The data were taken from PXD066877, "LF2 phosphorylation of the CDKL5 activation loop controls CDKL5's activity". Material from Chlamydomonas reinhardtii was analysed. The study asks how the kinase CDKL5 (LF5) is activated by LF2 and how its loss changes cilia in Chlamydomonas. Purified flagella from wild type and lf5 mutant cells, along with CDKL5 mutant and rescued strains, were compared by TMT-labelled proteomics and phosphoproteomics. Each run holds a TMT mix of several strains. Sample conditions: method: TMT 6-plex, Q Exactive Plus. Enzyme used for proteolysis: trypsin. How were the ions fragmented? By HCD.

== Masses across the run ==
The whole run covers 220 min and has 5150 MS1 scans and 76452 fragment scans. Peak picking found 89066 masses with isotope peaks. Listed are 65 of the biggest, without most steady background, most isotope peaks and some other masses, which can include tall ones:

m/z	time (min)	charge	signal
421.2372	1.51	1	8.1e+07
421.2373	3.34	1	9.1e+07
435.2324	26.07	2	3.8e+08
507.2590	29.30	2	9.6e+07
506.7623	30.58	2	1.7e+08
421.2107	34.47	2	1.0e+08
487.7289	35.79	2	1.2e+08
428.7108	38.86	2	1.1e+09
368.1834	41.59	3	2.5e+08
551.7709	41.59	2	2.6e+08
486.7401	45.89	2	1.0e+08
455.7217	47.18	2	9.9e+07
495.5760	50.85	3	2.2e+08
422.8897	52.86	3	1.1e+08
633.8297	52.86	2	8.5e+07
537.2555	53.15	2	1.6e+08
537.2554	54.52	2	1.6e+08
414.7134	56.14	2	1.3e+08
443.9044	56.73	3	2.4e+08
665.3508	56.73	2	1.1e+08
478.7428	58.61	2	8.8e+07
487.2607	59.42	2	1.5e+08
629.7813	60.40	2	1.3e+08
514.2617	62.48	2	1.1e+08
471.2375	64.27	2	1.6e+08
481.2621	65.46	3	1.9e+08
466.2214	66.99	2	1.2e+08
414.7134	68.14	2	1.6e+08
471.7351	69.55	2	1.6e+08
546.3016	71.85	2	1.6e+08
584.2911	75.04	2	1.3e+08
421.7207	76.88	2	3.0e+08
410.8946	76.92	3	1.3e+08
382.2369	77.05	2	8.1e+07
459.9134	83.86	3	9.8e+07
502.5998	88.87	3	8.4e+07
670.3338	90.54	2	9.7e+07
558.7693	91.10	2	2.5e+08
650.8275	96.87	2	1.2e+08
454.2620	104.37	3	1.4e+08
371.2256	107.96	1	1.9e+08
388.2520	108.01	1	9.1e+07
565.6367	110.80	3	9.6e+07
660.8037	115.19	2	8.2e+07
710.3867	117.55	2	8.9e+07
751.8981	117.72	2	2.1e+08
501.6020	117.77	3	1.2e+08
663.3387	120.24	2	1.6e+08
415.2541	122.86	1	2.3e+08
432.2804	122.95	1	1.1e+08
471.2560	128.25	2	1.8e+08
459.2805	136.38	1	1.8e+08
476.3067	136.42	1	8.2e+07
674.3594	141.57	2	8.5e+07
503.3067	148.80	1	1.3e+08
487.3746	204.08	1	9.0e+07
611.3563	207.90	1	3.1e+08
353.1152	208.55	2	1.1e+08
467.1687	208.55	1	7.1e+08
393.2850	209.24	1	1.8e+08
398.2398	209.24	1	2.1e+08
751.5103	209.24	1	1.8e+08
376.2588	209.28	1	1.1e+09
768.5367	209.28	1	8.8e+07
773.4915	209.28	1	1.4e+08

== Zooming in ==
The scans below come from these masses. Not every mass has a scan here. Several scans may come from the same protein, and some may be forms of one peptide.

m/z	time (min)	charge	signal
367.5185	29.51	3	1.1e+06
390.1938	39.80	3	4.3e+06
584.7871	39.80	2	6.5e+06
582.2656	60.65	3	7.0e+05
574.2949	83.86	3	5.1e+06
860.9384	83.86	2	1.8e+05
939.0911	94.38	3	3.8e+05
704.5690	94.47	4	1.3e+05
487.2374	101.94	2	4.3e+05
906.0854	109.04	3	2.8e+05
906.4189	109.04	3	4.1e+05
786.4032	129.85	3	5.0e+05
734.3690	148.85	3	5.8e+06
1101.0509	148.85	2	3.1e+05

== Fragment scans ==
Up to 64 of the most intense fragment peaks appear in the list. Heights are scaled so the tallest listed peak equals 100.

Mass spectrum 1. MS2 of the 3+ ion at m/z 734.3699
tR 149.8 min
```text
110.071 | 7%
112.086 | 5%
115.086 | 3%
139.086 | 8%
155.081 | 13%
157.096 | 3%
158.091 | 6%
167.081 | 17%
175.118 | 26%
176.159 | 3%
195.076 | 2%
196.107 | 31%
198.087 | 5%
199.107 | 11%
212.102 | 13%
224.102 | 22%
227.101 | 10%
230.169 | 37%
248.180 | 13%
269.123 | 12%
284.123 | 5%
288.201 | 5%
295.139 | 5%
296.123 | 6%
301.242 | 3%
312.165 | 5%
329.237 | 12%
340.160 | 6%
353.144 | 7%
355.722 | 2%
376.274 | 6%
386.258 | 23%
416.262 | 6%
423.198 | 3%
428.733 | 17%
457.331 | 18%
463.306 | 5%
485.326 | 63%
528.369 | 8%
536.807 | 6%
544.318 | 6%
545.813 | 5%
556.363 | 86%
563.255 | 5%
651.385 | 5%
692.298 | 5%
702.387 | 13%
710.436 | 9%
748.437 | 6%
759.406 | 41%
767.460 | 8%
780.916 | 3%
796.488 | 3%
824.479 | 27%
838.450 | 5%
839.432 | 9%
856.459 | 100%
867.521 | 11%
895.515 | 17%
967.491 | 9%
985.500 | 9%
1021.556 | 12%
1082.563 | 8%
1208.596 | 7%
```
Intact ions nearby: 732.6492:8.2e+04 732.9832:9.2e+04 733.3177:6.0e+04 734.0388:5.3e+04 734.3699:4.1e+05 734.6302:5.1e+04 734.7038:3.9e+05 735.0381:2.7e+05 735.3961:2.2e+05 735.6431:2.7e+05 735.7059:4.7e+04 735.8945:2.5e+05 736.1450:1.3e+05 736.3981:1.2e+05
Assignment: (tmt)-VGVAPGGGAGS(ph)PEPGGTQQLR
Conf.: 99%
Fragment assignments: 175.118 is y1 | 288.201 is y2 | 416.262 is y3 | 544.318 is y4 | 702.387 is y6 | 759.406 is y7 | 856.459 is y8 | 428.733 is y8++ | 985.500 is y9 | 1082.563 is y10 | 329.237 is b1 | 386.258 is b2 | 485.326 is b3 | 556.363 is b4 | 710.436 is b6 | 767.460 is b7 | 824.479 is b8 | 895.515 is b9 | 158.091 is y1-NH3 | 838.450 is y8-H2O | 839.432 is y8-NH3 | 967.491 is y9-H2O | 1208.596 is y12-H3PO4 | 1021.556 is b11-H3PO4 | 301.242 is a1 | 457.331 is a3 | 528.369 is a4 | 796.488 is a8 | 867.521 is a9 | 155.081 is internal PG | 157.096 is internal GV | 199.107 is internal PE-CO | 212.102 is internal PGG | 227.101 is internal PE | 269.123 is internal PGGG | 284.123 is internal EPG | 340.160 is internal PGGGA | 112.086 is immonium R-NH3 | 230.169 is tag ion

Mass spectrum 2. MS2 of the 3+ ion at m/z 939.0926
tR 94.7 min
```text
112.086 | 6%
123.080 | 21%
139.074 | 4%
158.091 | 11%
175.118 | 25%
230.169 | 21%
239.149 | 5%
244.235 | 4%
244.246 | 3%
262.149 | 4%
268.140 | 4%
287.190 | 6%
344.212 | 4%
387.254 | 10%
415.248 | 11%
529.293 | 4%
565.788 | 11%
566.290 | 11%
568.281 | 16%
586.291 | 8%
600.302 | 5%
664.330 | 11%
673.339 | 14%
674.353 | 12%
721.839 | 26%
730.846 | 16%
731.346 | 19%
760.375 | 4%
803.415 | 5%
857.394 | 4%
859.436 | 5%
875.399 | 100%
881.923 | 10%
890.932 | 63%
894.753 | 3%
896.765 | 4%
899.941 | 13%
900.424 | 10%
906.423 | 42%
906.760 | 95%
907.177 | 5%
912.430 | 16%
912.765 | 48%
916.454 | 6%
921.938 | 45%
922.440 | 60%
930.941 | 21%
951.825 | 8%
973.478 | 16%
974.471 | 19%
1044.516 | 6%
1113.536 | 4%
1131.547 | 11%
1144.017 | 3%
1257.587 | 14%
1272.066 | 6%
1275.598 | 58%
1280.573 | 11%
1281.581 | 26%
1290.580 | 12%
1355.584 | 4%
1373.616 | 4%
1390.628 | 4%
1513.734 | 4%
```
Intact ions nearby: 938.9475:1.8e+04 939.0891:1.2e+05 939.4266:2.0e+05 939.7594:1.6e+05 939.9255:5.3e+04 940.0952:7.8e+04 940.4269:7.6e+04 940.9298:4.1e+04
Assignment: (tmt)-GGAGGGSSDVRS(ph)QDGSSAGGGGAGGAGGLSR
Conf.: 98%
Fragment assignments: 175.118 is y1 | 262.149 is y2 | 674.353 is y8 | 859.436 is y11 | 916.454 is y12 | 973.478 is y13 | 1044.516 is y14 | 1131.547 is y15 | 1275.598 is y17 | 1390.628 is y18 | 287.190 is b1 | 344.212 is b2 | 415.248 is b3 | 529.293 is b5 | 673.339 is b7 | 760.375 is b8 | 875.399 is b9 | 974.471 is b10 | 565.788 is b11++ | 158.091 is y1-NH3 | 600.302 is y7-NH3 | 1257.587 is y17-H2O | 921.938 is y22-H3PO4++ | 857.394 is b9-H2O | 1113.536 is b11-NH3 | 664.330 is b13-H3PO4++ | 721.839 is b14-H3PO4++ | 1272.066 is b30-H3PO4++ | 387.254 is a3 | 906.423 is p-H3PO4+++ | 112.086 is immonium R-NH3 | 230.169 is tag ion | 566.290 is b11++ isotope | 906.760 is p-H3PO4+++ isotope | 922.440 is y22-H3PO4++ isotope

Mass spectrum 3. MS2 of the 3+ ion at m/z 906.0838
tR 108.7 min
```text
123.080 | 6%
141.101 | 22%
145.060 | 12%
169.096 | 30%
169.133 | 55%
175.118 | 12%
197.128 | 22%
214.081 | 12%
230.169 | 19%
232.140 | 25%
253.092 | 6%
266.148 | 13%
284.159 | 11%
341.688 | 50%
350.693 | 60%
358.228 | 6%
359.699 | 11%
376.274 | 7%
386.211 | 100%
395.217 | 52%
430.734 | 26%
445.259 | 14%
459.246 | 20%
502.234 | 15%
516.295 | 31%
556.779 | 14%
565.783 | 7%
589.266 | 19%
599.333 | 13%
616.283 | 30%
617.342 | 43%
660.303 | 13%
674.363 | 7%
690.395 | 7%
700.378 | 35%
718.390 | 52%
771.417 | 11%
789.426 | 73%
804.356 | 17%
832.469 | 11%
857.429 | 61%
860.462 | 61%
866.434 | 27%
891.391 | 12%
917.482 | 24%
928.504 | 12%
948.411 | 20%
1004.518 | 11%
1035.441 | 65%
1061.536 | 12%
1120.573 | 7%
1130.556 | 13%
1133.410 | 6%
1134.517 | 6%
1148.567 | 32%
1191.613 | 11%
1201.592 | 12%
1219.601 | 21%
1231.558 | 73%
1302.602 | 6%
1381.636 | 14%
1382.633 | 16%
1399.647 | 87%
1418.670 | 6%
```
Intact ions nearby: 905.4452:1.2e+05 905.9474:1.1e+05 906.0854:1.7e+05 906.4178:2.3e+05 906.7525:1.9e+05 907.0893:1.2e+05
Assignment: (tmt)-GSAATTAAGSGSAPAPVSGSGSASGSGS(ph)GR
Conf.: 50%
Close rivals: (tmt)-GSAATTAAGSGSAPAPVSGSGSASGS(ph)GSGR (45%)
Localization is not certain.
Fragment assignments (first sequence): 175.118 is y1 | 232.140 is y2 | 1133.410 is y13 | 445.259 is b3 | 516.295 is b4 | 617.342 is b5 | 718.390 is b6 | 789.426 is b7 | 860.462 is b8 | 917.482 is b9 | 1004.518 is b10 | 1061.536 is b11 | 1148.567 is b12 | 1219.601 is b13 | 502.234 is y6-H3PO4 | 589.266 is y7-H3PO4 | 660.303 is y8-H3PO4 | 804.356 is y10-H3PO4 | 891.391 is y11-H3PO4 | 948.411 is y12-H3PO4 | 1035.441 is y13-H3PO4 | 1134.517 is y14-H3PO4 | 1231.558 is y15-H3PO4 | 616.283 is y15-H3PO4++ | 1302.602 is y16-H3PO4 | 1399.647 is y17-H3PO4 | 599.333 is b5-H2O | 700.378 is b6-H2O | 771.417 is b7-H2O | 1130.556 is b12-H2O | 1201.592 is b13-H2O | 690.395 is a6 | 832.469 is a8 | 1120.573 is a12 | 1191.613 is a13 | 141.101 is internal AP-CO | 145.060 is internal GS | 169.096 is internal AP | 169.133 is internal PV-CO | 197.128 is internal PV | 266.148 is internal PAP | 284.159 is internal PVS | 230.169 is tag ion

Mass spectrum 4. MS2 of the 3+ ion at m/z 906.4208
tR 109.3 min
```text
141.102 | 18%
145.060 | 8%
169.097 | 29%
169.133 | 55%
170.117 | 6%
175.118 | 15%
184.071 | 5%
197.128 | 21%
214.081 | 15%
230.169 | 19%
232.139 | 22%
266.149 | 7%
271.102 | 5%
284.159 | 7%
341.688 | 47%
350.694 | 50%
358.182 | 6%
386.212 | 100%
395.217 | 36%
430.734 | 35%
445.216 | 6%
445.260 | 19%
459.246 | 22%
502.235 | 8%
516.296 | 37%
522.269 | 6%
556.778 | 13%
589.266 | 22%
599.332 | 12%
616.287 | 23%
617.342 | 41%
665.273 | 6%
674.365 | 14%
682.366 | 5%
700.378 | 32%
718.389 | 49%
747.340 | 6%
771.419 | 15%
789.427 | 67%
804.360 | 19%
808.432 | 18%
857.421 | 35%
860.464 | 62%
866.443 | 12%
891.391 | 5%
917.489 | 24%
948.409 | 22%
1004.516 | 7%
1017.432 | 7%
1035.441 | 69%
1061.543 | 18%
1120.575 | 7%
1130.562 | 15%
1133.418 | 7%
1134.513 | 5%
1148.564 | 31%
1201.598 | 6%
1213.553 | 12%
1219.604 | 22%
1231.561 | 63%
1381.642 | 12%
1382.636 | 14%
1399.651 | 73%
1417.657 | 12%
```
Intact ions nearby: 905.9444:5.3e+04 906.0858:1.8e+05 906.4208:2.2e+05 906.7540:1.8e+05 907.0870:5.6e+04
Assignment: (tmt)-GSAATTAAGSGSAPAPVSGSGSASGSGS(ph)GR as its M+1 isotope
Conf.: 85%
Close rivals: (tmt)-GSAATTAAGSGSAPAPVSGSGSASGS(ph)GSGR as its M+1 isotope (15%)
Localization is not certain.
Fragment assignments (first sequence): 175.118 is y1 | 232.139 is y2 | 1133.418 is y13 | 665.273 is y15++ | 445.260 is b3 | 516.296 is b4 | 617.342 is b5 | 718.389 is b6 | 789.427 is b7 | 860.464 is b8 | 917.489 is b9 | 1004.516 is b10 | 1061.543 is b11 | 1148.564 is b12 | 1219.604 is b13 | 358.182 is y4-H3PO4 | 445.216 is y5-H3PO4 | 502.235 is y6-H3PO4 | 589.266 is y7-H3PO4 | 747.340 is y9-H3PO4 | 804.360 is y10-H3PO4 | 891.391 is y11-H3PO4 | 948.409 is y12-H3PO4 | 1035.441 is y13-H3PO4 | 1134.513 is y14-H3PO4 | 1231.561 is y15-H3PO4 | 616.287 is y15-H3PO4++ | 1399.651 is y17-H3PO4 | 599.332 is b5-H2O | 700.378 is b6-H2O | 771.419 is b7-H2O | 1130.562 is b12-H2O | 1201.598 is b13-H2O | 1120.575 is a12 | 141.102 is internal AP-CO | 145.060 is internal GS | 169.097 is internal AP | 169.133 is internal PV-CO | 197.128 is internal PV | 266.149 is internal PAP | 284.159 is internal PVS | 230.169 is tag ion

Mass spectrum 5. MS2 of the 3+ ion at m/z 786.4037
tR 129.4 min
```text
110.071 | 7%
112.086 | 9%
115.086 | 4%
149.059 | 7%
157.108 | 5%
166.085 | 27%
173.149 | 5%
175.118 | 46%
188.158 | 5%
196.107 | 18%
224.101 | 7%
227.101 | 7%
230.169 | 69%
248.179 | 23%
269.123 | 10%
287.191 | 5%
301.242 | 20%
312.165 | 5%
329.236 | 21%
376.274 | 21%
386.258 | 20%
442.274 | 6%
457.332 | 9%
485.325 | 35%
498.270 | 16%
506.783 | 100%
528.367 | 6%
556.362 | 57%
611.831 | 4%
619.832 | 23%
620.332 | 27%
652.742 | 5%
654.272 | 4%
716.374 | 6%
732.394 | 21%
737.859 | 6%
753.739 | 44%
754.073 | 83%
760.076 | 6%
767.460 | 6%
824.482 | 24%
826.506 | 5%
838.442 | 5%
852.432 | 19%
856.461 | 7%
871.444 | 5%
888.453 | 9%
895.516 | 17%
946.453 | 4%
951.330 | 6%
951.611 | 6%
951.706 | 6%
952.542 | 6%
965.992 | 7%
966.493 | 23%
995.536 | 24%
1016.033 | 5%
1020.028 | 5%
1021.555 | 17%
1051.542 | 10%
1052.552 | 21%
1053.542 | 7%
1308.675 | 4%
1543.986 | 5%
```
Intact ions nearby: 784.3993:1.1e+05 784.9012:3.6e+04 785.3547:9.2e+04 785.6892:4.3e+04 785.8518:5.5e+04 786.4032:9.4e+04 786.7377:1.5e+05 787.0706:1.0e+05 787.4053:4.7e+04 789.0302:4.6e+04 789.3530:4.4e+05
Against scan 1, the neutral mass is about 156.10 Da heavier. The peaks in common include scan 1's b1, b2, b3, b4, b7, b8, b9 and y1. Shifted by that mass, divided by the ion's charge: that scan's y8++ to 506.783 (y9++ here).
Assignment: (tmt)-VGVAPGGGAGS(ph)PEPGGTQQLRR
Conf.: 99%
Fragment assignments: 175.118 is y1 | 506.783 is y9++ | 619.832 is y11++ | 329.236 is b1 | 386.258 is b2 | 485.325 is b3 | 556.362 is b4 | 767.460 is b7 | 824.482 is b8 | 895.516 is b9 | 952.542 is b10 | 157.108 is y1-H2O | 995.536 is y9-NH3 | 498.270 is y9-NH3++ | 852.432 is y18-H3PO4++ | 965.992 is y21-H3PO4++ | 1021.555 is b11-H3PO4 | 301.242 is a1 | 457.332 is a3 | 528.367 is a4 | 753.739 is p-H3PO4+++ | 227.101 is internal PE | 269.123 is internal PGGG | 112.086 is immonium R-NH3 | 230.169 is tag ion | 620.332 is y11++ isotope | 754.073 is p-H3PO4+++ isotope

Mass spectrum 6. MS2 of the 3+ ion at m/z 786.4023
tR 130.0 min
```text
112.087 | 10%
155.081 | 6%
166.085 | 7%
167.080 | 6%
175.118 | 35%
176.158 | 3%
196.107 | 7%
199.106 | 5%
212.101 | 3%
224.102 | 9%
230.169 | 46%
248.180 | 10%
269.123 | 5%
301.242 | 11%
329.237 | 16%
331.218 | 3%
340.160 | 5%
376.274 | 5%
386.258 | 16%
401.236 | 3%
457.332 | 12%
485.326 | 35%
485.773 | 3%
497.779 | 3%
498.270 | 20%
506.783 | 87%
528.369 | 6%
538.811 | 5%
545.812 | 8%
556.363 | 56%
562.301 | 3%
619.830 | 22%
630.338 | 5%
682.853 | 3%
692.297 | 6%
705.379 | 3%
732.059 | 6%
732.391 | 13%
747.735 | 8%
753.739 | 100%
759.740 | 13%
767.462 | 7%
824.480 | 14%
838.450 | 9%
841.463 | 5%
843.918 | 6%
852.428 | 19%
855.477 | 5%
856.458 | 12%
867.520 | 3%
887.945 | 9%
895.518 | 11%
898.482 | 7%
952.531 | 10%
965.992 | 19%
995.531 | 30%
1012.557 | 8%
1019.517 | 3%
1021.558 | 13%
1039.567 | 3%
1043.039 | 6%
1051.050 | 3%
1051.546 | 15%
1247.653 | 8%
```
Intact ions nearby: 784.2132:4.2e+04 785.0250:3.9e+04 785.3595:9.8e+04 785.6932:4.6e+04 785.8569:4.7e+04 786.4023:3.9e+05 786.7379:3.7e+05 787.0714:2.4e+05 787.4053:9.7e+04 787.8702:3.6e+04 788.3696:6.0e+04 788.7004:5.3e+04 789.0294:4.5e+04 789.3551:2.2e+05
Same precursor as scan 5. Shared peaks include that scan's b4, b7, b8, b9, b10, y1, y9++ and y11++.
Assignment: (tmt)-VGVAPGGGAGS(ph)PEPGGTQQLRR
Conf.: 99%
Fragment assignments: 175.118 is y1 | 331.218 is y2 | 401.236 is y6++ | 1012.557 is y9 | 506.783 is y9++ | 619.830 is y11++ | 329.237 is b1 | 386.258 is b2 | 485.326 is b3 | 556.363 is b4 | 767.462 is b7 | 824.480 is b8 | 895.518 is b9 | 952.531 is b10 | 841.463 is y7-NH3 | 898.482 is y8-NH3 | 995.531 is y9-NH3 | 497.779 is y9-H2O++ | 498.270 is y9-NH3++ | 562.301 is y10-H2O++ | 682.853 is y13-H3PO4++ | 852.428 is y18-H3PO4++ | 887.945 is y19-H3PO4++ | 965.992 is y21-H3PO4++ | 1021.558 is b11-H3PO4 | 1247.653 is b13-H3PO4 | 301.242 is a1 | 457.332 is a3 | 528.369 is a4 | 867.520 is a9 | 753.739 is p-H3PO4+++ | 155.081 is internal PG | 212.101 is internal PGG | 269.123 is internal PGGG | 340.160 is internal PGGGA | 112.087 is immonium R-NH3 | 230.169 is tag ion

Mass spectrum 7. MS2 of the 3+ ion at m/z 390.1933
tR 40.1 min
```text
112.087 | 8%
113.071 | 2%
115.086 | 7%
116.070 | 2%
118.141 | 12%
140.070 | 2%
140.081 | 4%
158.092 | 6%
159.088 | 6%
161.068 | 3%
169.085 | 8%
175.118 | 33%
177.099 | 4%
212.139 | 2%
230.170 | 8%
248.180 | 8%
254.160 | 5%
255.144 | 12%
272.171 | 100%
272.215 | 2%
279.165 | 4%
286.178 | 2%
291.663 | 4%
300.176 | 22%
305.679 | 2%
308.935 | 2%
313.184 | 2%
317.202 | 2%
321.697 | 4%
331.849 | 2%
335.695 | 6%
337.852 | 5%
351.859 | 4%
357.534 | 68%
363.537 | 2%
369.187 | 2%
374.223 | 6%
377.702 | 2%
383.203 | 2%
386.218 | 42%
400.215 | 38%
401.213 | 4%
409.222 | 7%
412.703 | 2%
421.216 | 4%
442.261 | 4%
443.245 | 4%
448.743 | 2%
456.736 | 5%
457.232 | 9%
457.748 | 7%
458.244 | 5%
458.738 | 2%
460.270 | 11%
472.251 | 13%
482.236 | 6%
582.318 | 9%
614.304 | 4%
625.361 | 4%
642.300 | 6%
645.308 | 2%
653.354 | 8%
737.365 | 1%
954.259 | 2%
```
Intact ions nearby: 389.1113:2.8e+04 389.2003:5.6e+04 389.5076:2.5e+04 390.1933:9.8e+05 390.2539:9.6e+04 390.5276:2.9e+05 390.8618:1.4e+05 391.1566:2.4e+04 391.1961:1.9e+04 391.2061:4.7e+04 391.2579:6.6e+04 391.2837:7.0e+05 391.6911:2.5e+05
Assignment: (tmt)-SGS(ph)RAEPR
Conf.: 99%
Fragment assignments: 175.118 is y1 | 272.171 is y2 | 401.213 is y3 | 472.251 is y4 | 317.202 is b1 | 374.223 is b2 | 158.092 is y1-NH3 | 254.160 is y2-H2O | 255.144 is y2-NH3 | 383.203 is y3-H2O | 377.702 is y7-H3PO4++ | 443.245 is b3-H3PO4 | 300.176 is b4-H3PO4++ | 335.695 is b5-H3PO4++ | 400.215 is b6-H3PO4++ | 448.743 is b7-H3PO4++ | 357.534 is p-H3PO4+++ | 112.087 is immonium R-NH3 | 230.170 is tag ion

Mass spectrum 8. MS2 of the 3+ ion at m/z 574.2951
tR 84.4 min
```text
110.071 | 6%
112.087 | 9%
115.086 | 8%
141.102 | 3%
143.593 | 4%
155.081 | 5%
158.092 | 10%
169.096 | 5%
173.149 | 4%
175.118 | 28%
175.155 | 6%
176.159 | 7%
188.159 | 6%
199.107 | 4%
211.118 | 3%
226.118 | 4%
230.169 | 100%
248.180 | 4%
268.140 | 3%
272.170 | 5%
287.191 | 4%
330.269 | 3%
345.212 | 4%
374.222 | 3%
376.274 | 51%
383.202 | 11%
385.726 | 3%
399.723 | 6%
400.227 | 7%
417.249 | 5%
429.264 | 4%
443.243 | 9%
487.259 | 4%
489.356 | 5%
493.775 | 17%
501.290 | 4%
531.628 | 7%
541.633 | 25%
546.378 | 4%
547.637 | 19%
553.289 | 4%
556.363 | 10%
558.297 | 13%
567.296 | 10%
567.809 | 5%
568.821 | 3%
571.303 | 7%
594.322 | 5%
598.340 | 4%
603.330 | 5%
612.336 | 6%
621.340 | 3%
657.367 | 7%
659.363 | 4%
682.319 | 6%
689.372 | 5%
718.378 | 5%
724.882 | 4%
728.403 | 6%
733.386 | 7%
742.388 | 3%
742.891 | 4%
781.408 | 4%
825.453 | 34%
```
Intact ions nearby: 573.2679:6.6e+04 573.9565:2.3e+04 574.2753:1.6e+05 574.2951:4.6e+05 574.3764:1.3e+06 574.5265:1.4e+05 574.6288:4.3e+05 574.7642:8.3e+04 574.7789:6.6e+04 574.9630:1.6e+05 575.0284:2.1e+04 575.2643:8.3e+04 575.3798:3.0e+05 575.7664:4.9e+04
Assignment: (tmt)-GSS(ph)AGARPAVASPGAR
Conf.: 95%
Fragment assignments: 175.118 is y1 | 400.227 is y4 | 487.259 is y5 | 558.297 is y6 | 657.367 is y7 | 728.403 is y8 | 825.453 is y9 | 287.191 is b1 | 374.222 is b2 | 158.092 is y1-NH3 | 383.202 is y4-NH3 | 443.243 is b3-H3PO4 | 571.303 is b5-H3PO4 | 399.723 is b7-H3PO4++ | 568.821 is b11-H3PO4++ | 612.336 is b12-H3PO4++ | 689.372 is b14-H3PO4++ | 541.633 is p-H3PO4+++ | 226.118 is internal PGA | 112.087 is immonium R-NH3 | 230.169 is tag ion

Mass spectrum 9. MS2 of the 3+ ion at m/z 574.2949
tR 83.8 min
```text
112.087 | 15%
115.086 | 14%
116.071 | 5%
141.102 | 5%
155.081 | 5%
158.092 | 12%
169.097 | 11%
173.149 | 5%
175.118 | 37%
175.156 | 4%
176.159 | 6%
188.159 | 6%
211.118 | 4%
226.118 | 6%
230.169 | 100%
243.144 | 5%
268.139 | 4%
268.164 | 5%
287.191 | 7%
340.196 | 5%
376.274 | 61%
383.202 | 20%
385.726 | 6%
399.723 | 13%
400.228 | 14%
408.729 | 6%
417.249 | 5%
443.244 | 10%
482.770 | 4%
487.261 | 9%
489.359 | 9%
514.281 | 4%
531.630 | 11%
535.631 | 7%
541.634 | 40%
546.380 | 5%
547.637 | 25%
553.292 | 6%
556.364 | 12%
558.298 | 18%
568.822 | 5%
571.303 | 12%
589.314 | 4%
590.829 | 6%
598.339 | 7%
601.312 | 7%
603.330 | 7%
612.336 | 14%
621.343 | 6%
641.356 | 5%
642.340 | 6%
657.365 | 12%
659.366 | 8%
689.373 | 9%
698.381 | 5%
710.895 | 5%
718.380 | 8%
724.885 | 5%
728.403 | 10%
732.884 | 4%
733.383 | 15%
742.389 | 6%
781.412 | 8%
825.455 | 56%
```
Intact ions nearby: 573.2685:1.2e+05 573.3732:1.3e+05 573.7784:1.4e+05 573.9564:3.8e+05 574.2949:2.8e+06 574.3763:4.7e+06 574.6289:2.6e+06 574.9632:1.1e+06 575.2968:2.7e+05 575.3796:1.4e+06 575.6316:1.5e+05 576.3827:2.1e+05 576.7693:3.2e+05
Same precursor as scan 8. Shared peaks include scan 8's b1, y1, y4, y5, y6, y7, y8 and y9.
Assignment: (tmt)-GSS(ph)AGARPAVASPGAR
Conf.: 65%
Close rivals: (tmt)-GS(ph)SAGARPAVASPGAR (35%)
Localization is not certain.
Fragment assignments (first sequence): 175.118 is y1 | 400.228 is y4 | 487.261 is y5 | 558.298 is y6 | 657.365 is y7 | 728.403 is y8 | 825.455 is y9 | 590.829 is y13++ | 287.191 is b1 | 158.092 is y1-NH3 | 383.202 is y4-NH3 | 482.770 is y10-NH3++ | 443.244 is b3-H3PO4 | 514.281 is b4-H3PO4 | 571.303 is b5-H3PO4 | 642.340 is b6-H3PO4 | 399.723 is b7-H3PO4++ | 568.822 is b11-H3PO4++ | 612.336 is b12-H3PO4++ | 689.373 is b14-H3PO4++ | 724.885 is b15-H3PO4++ | 541.634 is p-H3PO4+++ | 141.102 is internal PA-CO | 155.081 is internal PG | 169.097 is internal PA | 226.118 is internal PGA | 268.164 is internal PAV | 112.087 is immonium R-NH3 | 230.169 is tag ion

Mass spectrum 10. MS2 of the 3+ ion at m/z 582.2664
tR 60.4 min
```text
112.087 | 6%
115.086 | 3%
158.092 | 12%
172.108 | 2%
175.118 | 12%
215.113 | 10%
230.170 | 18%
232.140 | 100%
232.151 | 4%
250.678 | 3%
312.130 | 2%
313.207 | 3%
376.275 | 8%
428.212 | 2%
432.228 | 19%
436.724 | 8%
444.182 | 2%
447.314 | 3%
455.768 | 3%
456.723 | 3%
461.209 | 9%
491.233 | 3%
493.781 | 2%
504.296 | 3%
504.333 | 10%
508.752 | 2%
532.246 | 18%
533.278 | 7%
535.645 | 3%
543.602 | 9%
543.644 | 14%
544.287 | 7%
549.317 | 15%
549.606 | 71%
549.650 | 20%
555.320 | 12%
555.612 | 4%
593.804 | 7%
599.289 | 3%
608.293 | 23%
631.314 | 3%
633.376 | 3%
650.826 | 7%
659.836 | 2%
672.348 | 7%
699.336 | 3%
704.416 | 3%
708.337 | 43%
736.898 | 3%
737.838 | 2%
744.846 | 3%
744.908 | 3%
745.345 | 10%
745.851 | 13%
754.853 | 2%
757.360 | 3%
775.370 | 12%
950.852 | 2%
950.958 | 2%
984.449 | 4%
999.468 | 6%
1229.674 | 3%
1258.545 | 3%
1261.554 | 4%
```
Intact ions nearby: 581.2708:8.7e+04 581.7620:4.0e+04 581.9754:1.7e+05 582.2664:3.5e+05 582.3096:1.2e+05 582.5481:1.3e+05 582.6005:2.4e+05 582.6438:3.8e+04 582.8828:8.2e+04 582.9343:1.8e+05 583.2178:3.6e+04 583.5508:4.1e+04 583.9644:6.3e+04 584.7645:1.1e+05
Assignment: (tmt)-SDTGS(ph)GRGSVAGGDGR
Conf.: 95%
Fragment assignments: 175.118 is y1 | 232.140 is y2 | 461.209 is y5 | 532.246 is y6 | 631.314 is y7 | 775.370 is y9 | 432.228 is b2 | 533.278 is b3 | 158.092 is y1-NH3 | 215.113 is y2-NH3 | 444.182 is y5-NH3 | 757.360 is y9-H2O | 608.293 is y14-H3PO4++ | 436.724 is b7-H3PO4++ | 508.752 is b9-H3PO4++ | 593.804 is b11-H3PO4++ | 650.826 is b13-H3PO4++ | 708.337 is b14-H3PO4++ | 549.606 is p-H3PO4+++ | 112.087 is immonium R-NH3 | 230.170 is tag ion

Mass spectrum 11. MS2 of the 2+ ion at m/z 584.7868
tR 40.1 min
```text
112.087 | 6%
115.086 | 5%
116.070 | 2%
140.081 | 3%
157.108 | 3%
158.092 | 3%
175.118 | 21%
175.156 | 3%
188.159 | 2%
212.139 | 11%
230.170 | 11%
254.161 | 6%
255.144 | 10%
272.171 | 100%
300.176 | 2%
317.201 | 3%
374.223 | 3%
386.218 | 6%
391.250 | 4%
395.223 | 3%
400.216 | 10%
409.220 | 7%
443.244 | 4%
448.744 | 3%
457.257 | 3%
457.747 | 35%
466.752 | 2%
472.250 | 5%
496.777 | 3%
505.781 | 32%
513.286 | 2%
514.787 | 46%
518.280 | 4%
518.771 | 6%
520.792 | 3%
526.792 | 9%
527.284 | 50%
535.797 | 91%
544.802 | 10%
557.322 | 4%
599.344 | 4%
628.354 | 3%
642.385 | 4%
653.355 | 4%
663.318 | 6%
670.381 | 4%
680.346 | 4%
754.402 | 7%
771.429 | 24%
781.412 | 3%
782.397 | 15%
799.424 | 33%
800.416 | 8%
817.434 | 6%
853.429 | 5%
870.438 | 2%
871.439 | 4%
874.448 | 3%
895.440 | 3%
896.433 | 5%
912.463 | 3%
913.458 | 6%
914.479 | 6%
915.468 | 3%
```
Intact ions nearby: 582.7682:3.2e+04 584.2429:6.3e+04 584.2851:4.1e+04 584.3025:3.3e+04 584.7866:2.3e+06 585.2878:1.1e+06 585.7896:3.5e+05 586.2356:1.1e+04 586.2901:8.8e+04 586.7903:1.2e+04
The same neutral mass as scan 7, in a different charge state and at about the same time. Recurring here: that scan's b1, b2, y1, y2 and y4.
Assignment: (tmt)-SGS(ph)RAEPR
Conf.: 99%
Fragment assignments: 175.118 is y1 | 272.171 is y2 | 472.250 is y4 | 628.354 is y5 | 317.201 is b1 | 374.223 is b2 | 157.108 is y1-H2O | 158.092 is y1-NH3 | 254.161 is y2-H2O | 255.144 is y2-NH3 | 443.244 is b3-H3PO4 | 599.344 is b4-H3PO4 | 300.176 is b4-H3PO4++ | 670.381 is b5-H3PO4 | 799.424 is b6-H3PO4 | 400.216 is b6-H3PO4++ | 448.744 is b7-H3PO4++ | 535.797 is p-H3PO4++ | 112.087 is immonium R-NH3 | 230.170 is tag ion

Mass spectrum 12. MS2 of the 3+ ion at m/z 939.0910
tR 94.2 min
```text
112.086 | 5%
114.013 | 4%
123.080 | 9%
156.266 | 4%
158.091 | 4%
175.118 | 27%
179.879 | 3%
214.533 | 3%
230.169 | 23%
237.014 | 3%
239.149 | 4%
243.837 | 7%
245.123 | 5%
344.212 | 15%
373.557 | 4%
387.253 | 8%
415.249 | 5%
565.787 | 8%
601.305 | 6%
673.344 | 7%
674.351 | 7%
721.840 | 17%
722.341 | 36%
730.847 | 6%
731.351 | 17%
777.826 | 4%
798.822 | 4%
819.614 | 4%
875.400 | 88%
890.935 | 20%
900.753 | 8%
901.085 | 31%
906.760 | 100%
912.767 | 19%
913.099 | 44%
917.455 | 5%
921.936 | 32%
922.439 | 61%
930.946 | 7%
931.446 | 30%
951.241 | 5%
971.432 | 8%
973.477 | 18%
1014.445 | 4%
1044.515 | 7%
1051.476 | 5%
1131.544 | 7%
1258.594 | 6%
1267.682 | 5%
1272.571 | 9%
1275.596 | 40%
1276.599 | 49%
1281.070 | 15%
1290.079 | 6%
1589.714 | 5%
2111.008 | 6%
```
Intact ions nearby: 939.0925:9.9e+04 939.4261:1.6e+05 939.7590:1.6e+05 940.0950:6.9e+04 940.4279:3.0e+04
The same precursor as scan 2. The peaks in common include that scan's b9, b11++, y1, y8, y13, y14, y15 and y17.
Assignment: (tmt)-GGAGGGSSDVRS(ph)QDGSSAGGGGAGGAGGLSR
Conf.: 85%
Fragment assignments: 175.118 is y1 | 674.351 is y8 | 973.477 is y13 | 1044.515 is y14 | 1131.544 is y15 | 1275.596 is y17 | 344.212 is b2 | 415.249 is b3 | 673.344 is b7 | 875.400 is b9 | 565.787 is b11++ | 158.091 is y1-NH3 | 245.123 is y2-NH3 | 921.936 is y22-H3PO4++ | 721.840 is b14-H3PO4++ | 387.253 is a3 | 112.086 is immonium R-NH3 | 230.169 is tag ion | 922.439 is y22-H3PO4++ isotope | 1276.599 is y17 isotope

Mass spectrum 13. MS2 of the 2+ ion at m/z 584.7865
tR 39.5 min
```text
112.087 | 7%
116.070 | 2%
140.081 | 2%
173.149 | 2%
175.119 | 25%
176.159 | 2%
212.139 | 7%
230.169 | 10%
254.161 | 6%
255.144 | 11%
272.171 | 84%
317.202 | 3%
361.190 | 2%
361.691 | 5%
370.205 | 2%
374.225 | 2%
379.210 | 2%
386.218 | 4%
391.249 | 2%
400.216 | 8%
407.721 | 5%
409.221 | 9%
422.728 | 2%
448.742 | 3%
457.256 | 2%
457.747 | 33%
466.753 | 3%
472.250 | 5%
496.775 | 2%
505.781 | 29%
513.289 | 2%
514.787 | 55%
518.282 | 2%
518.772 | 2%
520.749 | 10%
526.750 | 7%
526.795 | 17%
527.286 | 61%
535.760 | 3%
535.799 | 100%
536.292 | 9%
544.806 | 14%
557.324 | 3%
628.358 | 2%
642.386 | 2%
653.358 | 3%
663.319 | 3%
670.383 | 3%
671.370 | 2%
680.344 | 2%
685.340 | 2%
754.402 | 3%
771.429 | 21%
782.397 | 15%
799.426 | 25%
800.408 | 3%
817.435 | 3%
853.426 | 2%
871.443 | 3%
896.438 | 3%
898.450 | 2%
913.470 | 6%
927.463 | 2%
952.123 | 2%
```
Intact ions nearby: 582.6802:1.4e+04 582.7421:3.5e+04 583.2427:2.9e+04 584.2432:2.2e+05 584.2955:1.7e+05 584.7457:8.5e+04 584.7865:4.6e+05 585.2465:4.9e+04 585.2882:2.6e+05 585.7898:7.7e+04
The same neutral mass as scan 7, at another charge. Recurring here: that scan's b1, b2, y1, y2 and y4.
Assignment: (tmt)-SGS(ph)RAEPR
Conf.: 98%
Fragment assignments: 175.119 is y1 | 272.171 is y2 | 472.250 is y4 | 628.358 is y5 | 317.202 is b1 | 374.225 is b2 | 254.161 is y2-H2O | 255.144 is y2-NH3 | 670.383 is b5-H3PO4 | 799.426 is b6-H3PO4 | 400.216 is b6-H3PO4++ | 448.742 is b7-H3PO4++ | 535.799 is p-H3PO4++ | 112.087 is immonium R-NH3 | 230.169 is tag ion

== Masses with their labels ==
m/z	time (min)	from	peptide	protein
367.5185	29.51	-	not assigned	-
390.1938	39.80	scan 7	(tmt)-SGS(ph)RAEPR	Uncharacterized protein (A0A2K3CR03)
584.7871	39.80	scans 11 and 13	(tmt)-SGS(ph)RAEPR	Uncharacterized protein (A0A2K3CR03)
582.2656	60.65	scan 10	(tmt)-SDTGS(ph)GRGSVAGGDGR	Uncharacterized protein (A0A2K3CR03)
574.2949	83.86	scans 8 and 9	(tmt)-GSS(ph)AGARPAVASPGAR	Uncharacterized protein (A0A2K3CR03)
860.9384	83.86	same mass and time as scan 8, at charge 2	(tmt)-GSS(ph)AGARPAVASPGAR	Uncharacterized protein (A0A2K3CR03)
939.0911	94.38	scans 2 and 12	(tmt)-GGAGGGSSDVRS(ph)QDGSSAGGGGAGGAGGLSR	Uncharacterized protein (A0A2K3CR03)
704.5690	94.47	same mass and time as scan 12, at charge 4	(tmt)-GGAGGGSSDVRS(ph)QDGSSAGGGGAGGAGGLSR	Uncharacterized protein (A0A2K3CR03)
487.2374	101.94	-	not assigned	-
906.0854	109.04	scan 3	(tmt)-GSAATTAAGSGSAPAPVSGSGSASGSGS(ph)GR (site uncertain)	Uncharacterized protein (A0A2K3CR03)
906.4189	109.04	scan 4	(tmt)-GSAATTAAGSGSAPAPVSGSGSASGSGS(ph)GR as its M+1 isotope (site uncertain)	Uncharacterized protein (A0A2K3CR03)
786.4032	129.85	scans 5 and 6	(tmt)-VGVAPGGGAGS(ph)PEPGGTQQLRR	Uncharacterized protein (A0A2K3CR03)
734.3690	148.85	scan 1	(tmt)-VGVAPGGGAGS(ph)PEPGGTQQLR	Uncharacterized protein (A0A2K3CR03)
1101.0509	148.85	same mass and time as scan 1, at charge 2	(tmt)-VGVAPGGGAGS(ph)PEPGGTQQLR	Uncharacterized protein (A0A2K3CR03)

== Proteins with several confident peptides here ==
- Scans 1, 2, 3, 4, 5, 6, 7, 8, 9, 10, 11, 12 and 13: 7 peptides of Uncharacterized protein (CHLRE_17g731001v5, A0A2K3CR03). These scans cover residues 289-319, 568-597, 920-949, 968-983 and 1109-1124 of its 1245 residues.